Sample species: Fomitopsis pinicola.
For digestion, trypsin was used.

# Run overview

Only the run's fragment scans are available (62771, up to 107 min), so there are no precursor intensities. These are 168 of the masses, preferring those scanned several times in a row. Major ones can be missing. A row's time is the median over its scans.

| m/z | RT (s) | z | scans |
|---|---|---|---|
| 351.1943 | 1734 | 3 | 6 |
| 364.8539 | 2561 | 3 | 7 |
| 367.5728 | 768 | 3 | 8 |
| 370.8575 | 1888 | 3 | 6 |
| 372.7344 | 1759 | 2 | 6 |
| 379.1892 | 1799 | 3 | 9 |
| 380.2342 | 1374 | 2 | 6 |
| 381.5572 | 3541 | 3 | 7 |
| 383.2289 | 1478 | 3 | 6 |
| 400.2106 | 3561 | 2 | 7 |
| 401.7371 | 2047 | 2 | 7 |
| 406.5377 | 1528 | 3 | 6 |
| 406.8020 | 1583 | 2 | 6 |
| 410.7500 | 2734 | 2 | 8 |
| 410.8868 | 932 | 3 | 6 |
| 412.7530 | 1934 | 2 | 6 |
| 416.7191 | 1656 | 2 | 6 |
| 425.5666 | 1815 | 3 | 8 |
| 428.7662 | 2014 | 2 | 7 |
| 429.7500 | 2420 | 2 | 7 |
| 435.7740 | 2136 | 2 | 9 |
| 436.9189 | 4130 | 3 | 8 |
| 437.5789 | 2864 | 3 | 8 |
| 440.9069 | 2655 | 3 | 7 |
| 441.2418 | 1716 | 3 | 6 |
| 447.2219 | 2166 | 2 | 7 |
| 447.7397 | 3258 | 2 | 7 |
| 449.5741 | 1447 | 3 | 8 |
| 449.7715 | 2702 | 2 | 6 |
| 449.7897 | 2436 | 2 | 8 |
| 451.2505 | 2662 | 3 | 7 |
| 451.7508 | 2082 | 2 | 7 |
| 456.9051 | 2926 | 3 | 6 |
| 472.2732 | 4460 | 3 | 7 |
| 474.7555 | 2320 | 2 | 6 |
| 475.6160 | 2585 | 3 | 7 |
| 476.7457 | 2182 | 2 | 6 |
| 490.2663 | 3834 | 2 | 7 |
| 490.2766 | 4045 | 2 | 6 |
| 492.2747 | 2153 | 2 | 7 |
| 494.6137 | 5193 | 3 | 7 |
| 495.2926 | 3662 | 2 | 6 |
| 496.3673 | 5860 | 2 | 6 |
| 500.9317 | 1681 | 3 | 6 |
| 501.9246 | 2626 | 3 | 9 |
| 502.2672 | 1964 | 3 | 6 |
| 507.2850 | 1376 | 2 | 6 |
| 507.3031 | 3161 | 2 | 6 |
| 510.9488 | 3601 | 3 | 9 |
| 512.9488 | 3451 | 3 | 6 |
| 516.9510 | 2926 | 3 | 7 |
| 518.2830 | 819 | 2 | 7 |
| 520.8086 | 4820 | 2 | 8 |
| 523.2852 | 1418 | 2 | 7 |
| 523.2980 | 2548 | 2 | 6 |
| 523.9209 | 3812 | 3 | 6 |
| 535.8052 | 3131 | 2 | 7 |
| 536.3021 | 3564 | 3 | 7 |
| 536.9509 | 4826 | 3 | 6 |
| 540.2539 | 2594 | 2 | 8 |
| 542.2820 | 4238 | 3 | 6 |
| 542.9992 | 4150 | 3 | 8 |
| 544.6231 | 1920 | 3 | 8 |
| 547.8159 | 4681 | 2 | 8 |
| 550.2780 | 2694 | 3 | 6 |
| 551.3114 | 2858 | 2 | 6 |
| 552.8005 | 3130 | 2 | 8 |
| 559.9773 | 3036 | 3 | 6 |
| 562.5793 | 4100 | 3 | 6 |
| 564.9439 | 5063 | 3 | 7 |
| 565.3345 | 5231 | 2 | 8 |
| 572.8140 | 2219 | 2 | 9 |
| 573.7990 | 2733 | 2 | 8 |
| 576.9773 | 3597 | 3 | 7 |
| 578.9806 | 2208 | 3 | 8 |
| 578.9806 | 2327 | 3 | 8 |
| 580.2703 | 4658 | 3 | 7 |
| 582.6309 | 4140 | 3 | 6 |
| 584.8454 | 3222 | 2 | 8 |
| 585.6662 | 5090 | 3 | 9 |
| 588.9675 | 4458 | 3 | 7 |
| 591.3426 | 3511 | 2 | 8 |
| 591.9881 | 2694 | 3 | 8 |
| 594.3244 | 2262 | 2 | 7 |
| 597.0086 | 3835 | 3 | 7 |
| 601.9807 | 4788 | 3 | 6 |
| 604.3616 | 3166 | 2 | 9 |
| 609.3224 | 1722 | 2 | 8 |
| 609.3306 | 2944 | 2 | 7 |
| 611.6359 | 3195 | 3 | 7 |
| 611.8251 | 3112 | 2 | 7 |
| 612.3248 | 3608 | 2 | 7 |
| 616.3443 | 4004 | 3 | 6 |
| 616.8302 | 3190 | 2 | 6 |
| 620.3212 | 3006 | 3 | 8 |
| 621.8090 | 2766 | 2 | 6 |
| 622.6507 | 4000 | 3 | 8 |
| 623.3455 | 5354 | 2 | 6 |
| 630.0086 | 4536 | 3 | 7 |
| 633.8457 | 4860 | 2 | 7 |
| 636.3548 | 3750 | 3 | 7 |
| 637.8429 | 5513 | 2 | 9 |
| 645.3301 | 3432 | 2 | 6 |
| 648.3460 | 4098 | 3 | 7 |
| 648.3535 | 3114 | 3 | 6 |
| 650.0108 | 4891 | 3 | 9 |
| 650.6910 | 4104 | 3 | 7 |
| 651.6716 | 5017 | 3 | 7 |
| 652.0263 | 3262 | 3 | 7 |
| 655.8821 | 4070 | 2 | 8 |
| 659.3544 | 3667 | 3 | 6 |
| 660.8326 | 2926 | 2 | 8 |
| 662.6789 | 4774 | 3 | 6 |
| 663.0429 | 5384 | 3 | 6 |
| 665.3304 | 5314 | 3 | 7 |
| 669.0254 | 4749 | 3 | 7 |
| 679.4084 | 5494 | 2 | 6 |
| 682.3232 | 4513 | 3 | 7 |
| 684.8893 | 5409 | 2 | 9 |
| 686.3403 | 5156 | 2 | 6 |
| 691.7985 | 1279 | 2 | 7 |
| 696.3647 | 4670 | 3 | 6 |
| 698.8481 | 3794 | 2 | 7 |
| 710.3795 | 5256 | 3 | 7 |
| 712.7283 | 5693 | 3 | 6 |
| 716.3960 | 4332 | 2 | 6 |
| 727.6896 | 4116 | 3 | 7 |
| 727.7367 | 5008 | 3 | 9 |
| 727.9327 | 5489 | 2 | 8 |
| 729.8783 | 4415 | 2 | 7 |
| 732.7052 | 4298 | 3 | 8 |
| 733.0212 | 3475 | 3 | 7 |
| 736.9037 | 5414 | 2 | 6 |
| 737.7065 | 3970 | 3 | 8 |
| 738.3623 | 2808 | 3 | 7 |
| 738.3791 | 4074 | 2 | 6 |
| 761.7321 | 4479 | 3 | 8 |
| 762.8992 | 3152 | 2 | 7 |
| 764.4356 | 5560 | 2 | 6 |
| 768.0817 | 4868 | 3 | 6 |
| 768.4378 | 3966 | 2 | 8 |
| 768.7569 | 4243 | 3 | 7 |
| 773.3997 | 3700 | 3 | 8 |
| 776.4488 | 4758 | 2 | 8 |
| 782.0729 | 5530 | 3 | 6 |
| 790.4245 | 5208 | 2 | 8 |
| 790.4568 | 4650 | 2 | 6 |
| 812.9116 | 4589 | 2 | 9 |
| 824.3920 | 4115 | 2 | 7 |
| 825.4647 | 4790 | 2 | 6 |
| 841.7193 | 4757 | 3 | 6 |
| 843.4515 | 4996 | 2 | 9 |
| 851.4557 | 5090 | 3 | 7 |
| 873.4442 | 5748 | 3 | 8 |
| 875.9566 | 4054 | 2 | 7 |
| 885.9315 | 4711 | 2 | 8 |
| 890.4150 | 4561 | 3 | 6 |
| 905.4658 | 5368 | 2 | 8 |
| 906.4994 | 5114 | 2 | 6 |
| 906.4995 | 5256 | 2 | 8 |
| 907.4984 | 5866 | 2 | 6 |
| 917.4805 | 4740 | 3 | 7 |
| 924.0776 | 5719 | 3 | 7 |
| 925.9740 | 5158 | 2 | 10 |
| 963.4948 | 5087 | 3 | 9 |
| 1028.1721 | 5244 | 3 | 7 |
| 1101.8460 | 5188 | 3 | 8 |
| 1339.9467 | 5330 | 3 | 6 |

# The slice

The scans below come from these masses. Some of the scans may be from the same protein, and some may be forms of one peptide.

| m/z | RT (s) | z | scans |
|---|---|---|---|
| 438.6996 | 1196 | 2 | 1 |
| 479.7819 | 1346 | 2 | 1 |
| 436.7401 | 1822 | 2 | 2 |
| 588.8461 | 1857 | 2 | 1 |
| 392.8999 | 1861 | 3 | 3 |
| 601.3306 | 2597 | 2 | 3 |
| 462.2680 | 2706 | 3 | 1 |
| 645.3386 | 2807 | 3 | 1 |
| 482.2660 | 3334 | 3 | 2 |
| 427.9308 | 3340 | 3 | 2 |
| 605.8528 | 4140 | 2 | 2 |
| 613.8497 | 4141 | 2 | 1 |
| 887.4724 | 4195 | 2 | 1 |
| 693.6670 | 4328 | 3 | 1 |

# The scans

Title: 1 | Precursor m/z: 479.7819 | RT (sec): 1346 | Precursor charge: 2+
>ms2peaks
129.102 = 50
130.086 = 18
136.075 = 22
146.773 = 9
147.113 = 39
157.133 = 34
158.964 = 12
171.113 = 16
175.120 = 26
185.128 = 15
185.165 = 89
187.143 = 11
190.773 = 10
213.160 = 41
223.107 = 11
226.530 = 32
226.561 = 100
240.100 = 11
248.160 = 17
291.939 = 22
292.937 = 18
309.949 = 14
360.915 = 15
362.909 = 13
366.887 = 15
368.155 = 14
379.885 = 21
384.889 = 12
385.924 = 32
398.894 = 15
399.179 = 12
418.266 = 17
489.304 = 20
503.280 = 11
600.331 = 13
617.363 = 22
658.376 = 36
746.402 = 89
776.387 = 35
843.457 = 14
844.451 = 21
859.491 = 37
Peaks accounted for: y1-H2O (129.102), y1-NH3 (130.086), y1 (147.113), a2 (185.165), b2 (213.160), y2 (248.160), y4 (418.266), y5 (489.304), y6-NH3 (600.331), y6 (617.363), y7 (746.402), y8 (859.491)
Proposed peptides:
#1 VLEQAGITK [confident, 99%]
Source protein: 3-ketoacyl-CoA thiolase (FOMPIDRAFT_1059682, S8FTH8, Fomitopsis schrenkii)

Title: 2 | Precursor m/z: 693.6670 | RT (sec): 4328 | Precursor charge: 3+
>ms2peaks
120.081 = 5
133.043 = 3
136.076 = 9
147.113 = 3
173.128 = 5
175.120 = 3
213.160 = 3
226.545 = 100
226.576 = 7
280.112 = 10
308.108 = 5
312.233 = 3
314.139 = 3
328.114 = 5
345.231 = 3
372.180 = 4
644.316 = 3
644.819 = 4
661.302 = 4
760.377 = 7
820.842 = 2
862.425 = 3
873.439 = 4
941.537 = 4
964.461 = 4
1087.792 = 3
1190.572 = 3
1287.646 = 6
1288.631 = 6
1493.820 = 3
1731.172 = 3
Peaks accounted for: Imm-F (120.081), a1 (133.043), Imm-Y (136.076), y1 (175.120), a2 (280.112), b2 (308.108), y6-NH3(2+) (372.180), y11(2+) (644.316), y11(2+) M+1 (644.819), y5 (661.302), y6 (760.377), y10 (1190.572), y11 (1287.646)
Proposed peptides:
#1 C[Carbamidomethyl]FIEELPTDTIVEGHYR [probable, 90%]
Source protein: GOLD domain-containing protein (FOMPIDRAFT_1030349, S8FH54, Fomitopsis schrenkii)

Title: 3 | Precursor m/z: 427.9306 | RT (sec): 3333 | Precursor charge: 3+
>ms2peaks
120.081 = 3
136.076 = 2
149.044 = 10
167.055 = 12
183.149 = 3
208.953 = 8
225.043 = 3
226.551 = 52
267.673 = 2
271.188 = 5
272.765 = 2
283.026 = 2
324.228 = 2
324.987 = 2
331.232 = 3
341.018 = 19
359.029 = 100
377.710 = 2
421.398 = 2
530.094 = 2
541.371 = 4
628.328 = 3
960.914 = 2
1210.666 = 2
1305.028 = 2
Peaks accounted for: y5(2+) (271.188), y3 (331.232), y5 (541.371), b6 (628.328)
Proposed peptides:
#1 KAEELGLPILAK [probable, 90%]
Source protein: 3-ketoacyl-CoA thiolase (FOMPIDRAFT_1059682, S8FTH8, Fomitopsis schrenkii)

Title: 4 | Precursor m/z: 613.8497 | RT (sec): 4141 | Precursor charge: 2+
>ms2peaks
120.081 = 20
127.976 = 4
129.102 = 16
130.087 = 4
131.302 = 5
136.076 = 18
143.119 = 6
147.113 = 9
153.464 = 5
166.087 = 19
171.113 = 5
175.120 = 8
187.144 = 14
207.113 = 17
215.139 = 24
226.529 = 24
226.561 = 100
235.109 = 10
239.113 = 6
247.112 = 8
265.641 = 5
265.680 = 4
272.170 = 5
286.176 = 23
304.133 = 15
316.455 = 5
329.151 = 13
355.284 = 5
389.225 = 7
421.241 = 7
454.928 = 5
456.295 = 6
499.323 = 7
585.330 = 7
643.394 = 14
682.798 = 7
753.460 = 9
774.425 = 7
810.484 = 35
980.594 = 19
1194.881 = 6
Peaks accounted for: y1 (175.120), b2 (247.112), y2 (272.170), b3 (304.133), y4 (456.295), y7 (753.460), y8 (810.484), y10 (980.594)
Proposed peptides:
#1 VM[Oxidation]GIGPSIAIPR [confident, 99%]
Source protein: 3-ketoacyl-CoA thiolase (FOMPIDRAFT_1059682, S8FTH8, Fomitopsis schrenkii)

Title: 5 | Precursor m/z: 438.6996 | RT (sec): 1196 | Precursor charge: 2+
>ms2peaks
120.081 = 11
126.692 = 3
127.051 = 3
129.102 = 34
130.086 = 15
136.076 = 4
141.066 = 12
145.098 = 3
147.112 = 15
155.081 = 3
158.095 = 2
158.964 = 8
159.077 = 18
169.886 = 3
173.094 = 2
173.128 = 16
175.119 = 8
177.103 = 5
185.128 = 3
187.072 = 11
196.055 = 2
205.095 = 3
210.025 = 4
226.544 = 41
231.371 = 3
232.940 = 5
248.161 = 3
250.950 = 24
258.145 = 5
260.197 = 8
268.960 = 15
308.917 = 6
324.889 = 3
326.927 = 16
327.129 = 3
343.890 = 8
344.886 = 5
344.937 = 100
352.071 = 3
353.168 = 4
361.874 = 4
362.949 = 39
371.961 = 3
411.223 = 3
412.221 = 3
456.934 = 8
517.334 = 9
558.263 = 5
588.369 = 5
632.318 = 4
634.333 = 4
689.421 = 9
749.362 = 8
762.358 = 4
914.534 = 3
Peaks accounted for: Imm-F (120.081), y1-H2O (129.102), y1-NH3 (130.086), Imm-Y (136.076), y1 (147.112), y2 (248.161), y5(2+) (353.168), y3 (411.223), y4 (558.263), y6 (762.358)
Proposed peptides:
#1 GGGFM[Oxidation]YTK [probable, 90%]
Source protein: 3-ketoacyl-CoA thiolase (FOMPIDRAFT_1059682, S8FTH8, Fomitopsis schrenkii)

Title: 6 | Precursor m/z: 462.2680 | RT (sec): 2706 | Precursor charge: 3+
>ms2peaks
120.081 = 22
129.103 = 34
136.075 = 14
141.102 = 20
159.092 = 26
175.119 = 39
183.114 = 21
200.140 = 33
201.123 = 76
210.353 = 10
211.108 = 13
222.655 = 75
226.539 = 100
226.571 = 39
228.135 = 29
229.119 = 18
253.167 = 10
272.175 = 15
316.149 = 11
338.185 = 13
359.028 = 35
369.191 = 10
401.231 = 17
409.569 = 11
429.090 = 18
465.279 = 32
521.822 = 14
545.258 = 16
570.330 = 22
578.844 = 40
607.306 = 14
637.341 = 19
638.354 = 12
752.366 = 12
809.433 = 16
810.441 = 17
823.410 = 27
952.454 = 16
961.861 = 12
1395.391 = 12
Peaks accounted for: y1 (175.119), a2 (201.123), b2-H2O (211.108), y3(2+) (222.655), b2 (229.119), y6(2+) (401.231), y7(2+) (465.279), y8(2+) (521.822), y9-NH3(2+) (570.330), y9(2+) (578.844), b7-NH3 (809.433)
Proposed peptides:
#1 DLNLKLEDIRR [confident, 99%]
Source protein: GOLD domain-containing protein (FOMPIDRAFT_1030349, S8FH54, Fomitopsis schrenkii)

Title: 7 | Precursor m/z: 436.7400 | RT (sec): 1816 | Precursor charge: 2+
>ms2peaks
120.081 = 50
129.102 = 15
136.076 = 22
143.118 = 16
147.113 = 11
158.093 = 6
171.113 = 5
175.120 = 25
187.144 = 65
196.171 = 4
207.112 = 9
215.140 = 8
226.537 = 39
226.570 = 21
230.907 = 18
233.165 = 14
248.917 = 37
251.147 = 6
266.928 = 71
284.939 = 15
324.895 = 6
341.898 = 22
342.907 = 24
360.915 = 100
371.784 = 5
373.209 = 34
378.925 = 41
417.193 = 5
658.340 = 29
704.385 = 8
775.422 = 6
Peaks accounted for: no assignments
Proposed peptides: none found

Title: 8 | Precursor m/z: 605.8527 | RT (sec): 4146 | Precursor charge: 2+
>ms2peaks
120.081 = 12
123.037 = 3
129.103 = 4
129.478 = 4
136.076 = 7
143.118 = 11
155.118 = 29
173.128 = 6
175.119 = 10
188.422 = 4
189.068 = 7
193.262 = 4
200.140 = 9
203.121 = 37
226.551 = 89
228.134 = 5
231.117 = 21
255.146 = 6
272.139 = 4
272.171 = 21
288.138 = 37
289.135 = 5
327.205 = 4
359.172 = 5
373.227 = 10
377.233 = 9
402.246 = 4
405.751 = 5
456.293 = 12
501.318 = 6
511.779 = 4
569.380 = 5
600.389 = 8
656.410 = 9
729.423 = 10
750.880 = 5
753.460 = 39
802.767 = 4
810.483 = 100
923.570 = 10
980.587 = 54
Relative to scan 4, this peptide measures about 15.99 Da lighter. Shared peaks include that scan's y1, y2, y4, y7, y8 and y10. Shifted by that mass: scan 4's b2 to 231.117, b3 to 288.138.
Peaks accounted for: y1 (175.119), internal MG (189.068), a2 (203.121), internal GIG (228.134), b2 (231.117), y2-NH3 (255.146), y2 (272.171), b3 (288.138), internal MGIG (359.172), y7(2+) (377.233), y8(2+) (405.751), y4 (456.293), y5 (569.380), y6 (656.410), y7 (753.460), y8 (810.483), y9 (923.570), y10 (980.587)
Proposed peptides:
#1 VMGIGPSIAIPR [confident, 99%]
Source protein: 3-ketoacyl-CoA thiolase (FOMPIDRAFT_1059682, S8FTH8, Fomitopsis schrenkii)

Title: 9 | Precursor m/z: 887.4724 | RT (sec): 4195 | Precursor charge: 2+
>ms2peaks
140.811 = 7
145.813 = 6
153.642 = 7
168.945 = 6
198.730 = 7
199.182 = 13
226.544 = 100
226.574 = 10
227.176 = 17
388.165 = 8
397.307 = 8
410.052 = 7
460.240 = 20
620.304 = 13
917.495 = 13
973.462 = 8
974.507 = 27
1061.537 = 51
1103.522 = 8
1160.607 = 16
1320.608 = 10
Peaks accounted for: a2 (199.182), b2 (227.176), internal LNC[Carbamidomethyl] (388.165), y9 (974.507), y10 (1061.537), y11 (1160.607)
Proposed peptides:
#1 LLLNC[Carbamidomethyl]VSGPQTTAMLR [probable, 90%]
Source protein: enoyl-[acyl-carrier-protein] reductase (DAEQUDRAFT_732520, A0A165LJW2, Daedalea quercina)

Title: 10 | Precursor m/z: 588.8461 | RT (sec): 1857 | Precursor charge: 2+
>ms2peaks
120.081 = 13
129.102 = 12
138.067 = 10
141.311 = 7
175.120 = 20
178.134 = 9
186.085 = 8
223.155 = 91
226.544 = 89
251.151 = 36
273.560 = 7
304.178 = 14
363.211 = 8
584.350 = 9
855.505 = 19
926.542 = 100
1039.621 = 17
Peaks accounted for: y1 (175.120), a2 (223.155), b2 (251.151), b3-H2O (304.178), y6 (584.350), y9 (855.505), y10 (926.542), y11 (1039.621)
Proposed peptides:
#1 HIATAVAGLAPR [probable, 90%]
Source protein: 3-ketoacyl-CoA thiolase (FOMPIDRAFT_1059682, S8FTH8, Fomitopsis schrenkii)

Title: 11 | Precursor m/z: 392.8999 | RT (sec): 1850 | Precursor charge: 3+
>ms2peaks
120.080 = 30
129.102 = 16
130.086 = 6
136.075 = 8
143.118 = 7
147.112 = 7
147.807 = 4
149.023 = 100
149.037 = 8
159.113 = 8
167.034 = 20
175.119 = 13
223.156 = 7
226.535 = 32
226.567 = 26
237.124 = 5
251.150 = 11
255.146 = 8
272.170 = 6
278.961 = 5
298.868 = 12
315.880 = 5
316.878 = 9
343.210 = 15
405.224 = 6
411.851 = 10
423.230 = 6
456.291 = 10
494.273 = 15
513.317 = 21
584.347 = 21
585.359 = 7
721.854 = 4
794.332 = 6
The same neutral mass as scan 10, at another charge and at about the same time. The peaks in common include that scan's b2, y1 and y6.
Peaks accounted for: y1 (175.119), a2 (223.156), b2 (251.150), y2-NH3 (255.146), y2 (272.170), y3 (343.210), b4-H2O (405.224), b4 (423.230), y4 (456.291), b5 (494.273), y5 (513.317), y6 (584.347)
Proposed peptides:
#1 HIATAVAGLAPR [confident, 99%]
Source protein: 3-ketoacyl-CoA thiolase (FOMPIDRAFT_1059682, S8FTH8, Fomitopsis schrenkii)

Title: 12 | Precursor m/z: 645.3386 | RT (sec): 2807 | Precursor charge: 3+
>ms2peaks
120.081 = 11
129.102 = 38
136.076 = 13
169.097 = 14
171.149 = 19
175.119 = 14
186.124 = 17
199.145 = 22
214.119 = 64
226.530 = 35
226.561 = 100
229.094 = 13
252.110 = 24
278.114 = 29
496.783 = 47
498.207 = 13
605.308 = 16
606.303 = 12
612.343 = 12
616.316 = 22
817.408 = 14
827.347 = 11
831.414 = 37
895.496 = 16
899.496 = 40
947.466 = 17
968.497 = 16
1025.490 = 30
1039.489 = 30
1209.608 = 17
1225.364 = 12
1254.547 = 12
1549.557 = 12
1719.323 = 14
Peaks accounted for: y1 (175.119), a2 (186.124), b2 (214.119), internal NGG (229.094), y12(2+) (605.308), y8 (831.414), y10 (1025.490), y12 (1209.608)
Proposed peptides:
#1 VNVNGGAIALGHPLGC[Carbamidomethyl]TGAR [probable, 90%]
Source protein: 3-ketoacyl-CoA thiolase (FOMPIDRAFT_1059682, S8FTH8, Fomitopsis schrenkii)

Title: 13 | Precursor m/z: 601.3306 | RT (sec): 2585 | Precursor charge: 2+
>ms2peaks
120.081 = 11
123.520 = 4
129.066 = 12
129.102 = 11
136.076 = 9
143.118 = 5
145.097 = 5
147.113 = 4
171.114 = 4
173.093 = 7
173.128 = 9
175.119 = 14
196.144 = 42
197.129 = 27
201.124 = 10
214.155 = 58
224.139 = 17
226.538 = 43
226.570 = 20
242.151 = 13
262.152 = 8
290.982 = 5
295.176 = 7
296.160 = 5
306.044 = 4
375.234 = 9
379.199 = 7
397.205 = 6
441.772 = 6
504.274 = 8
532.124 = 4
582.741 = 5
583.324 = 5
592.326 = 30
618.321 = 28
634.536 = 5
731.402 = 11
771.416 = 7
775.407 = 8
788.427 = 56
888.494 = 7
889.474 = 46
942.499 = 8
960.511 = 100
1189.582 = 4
Peaks accounted for: internal GL-CO (143.118), internal AT-CO (145.097), internal GL (171.114), internal AT (173.093), internal LS-CO (173.128), y1 (175.119), internal LS (201.124), a2 (214.155), b2-H2O (224.139), b2 (242.151), y2 (262.152), b3-H2O (295.176), b3-NH3 (296.160), y3 (375.234), b4-NH3 (397.205), y4 (504.274), p-H2O(2+) (592.326), y5 (618.321), y6 (731.402), y7 (788.427), y8 (889.474), y9-H2O (942.499), y9 (960.511)
Proposed peptides:
#1 QIATGLNELSR [confident, 99%]
Source protein: 3-ketoacyl-CoA thiolase (FOMPIDRAFT_1059682, S8FTH8, Fomitopsis schrenkii)

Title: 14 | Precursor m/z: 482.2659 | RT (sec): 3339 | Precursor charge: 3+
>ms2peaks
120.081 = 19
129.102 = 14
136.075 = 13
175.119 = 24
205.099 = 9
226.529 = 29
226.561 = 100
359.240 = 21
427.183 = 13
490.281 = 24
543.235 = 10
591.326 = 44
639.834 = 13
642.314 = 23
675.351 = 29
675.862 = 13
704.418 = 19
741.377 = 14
Peaks accounted for: y1 (175.119), y3 (359.240), internal PDDV (427.183), y4 (490.281), b5 (543.235), y5 (591.326), b6 (642.314), y6 (704.418), b7 (741.377)
Proposed peptides:
#1 KSPDDVVITMAIR [confident, 99%]
Source protein: 3-ketoacyl-CoA thiolase (FOMPIDRAFT_1059682, S8FTH8, Fomitopsis schrenkii)

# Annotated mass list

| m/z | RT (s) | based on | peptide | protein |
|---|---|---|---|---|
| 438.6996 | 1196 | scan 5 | GGGFM[Oxidation]YTK | 3-ketoacyl-CoA thiolase (S8FTH8) |
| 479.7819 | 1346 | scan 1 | VLEQAGITK | 3-ketoacyl-CoA thiolase (S8FTH8) |
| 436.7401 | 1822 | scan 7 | unknown | - |
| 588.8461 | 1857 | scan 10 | HIATAVAGLAPR | 3-ketoacyl-CoA thiolase (S8FTH8) |
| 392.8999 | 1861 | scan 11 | HIATAVAGLAPR | 3-ketoacyl-CoA thiolase (S8FTH8) |
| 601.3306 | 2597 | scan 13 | QIATGLNELSR | 3-ketoacyl-CoA thiolase (S8FTH8) |
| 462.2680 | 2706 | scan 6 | DLNLKLEDIRR | GOLD domain-containing protein (S8FH54) |
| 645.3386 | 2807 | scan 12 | VNVNGGAIALGHPLGC[Carbamidomethyl]TGAR | 3-ketoacyl-CoA thiolase (S8FTH8) |
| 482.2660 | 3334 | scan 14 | KSPDDVVITMAIR | 3-ketoacyl-CoA thiolase (S8FTH8) |
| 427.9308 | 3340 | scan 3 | KAEELGLPILAK | 3-ketoacyl-CoA thiolase (S8FTH8) |
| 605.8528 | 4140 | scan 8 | VMGIGPSIAIPR | 3-ketoacyl-CoA thiolase (S8FTH8) |
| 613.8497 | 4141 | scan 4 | VM[Oxidation]GIGPSIAIPR | 3-ketoacyl-CoA thiolase (S8FTH8) |
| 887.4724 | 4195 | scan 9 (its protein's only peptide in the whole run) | LLLNC[Carbamidomethyl]VSGPQTTAMLR | enoyl-[acyl-carrier-protein] reductase (A0A165LJW2) (rests on one peptide) |
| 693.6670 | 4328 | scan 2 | C[Carbamidomethyl]FIEELPTDTIVEGHYR | GOLD domain-containing protein (S8FH54) |

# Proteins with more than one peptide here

- Scans 1, 3, 4, 5, 8, 10, 11, 12, 13 and 14: 8 peptides of 3-ketoacyl-CoA thiolase (FOMPIDRAFT_1059682, S8FTH8, Fomitopsis schrenkii). These scans cover residues 26-38, 46-53, 288-332 and 364-394 of its 420 residues.
- Scans 2 and 6: 2 peptides of GOLD domain-containing protein (FOMPIDRAFT_1030349, S8FH54, Fomitopsis schrenkii). These scans cover residues 30-46 and 150-160 of its 215 residues.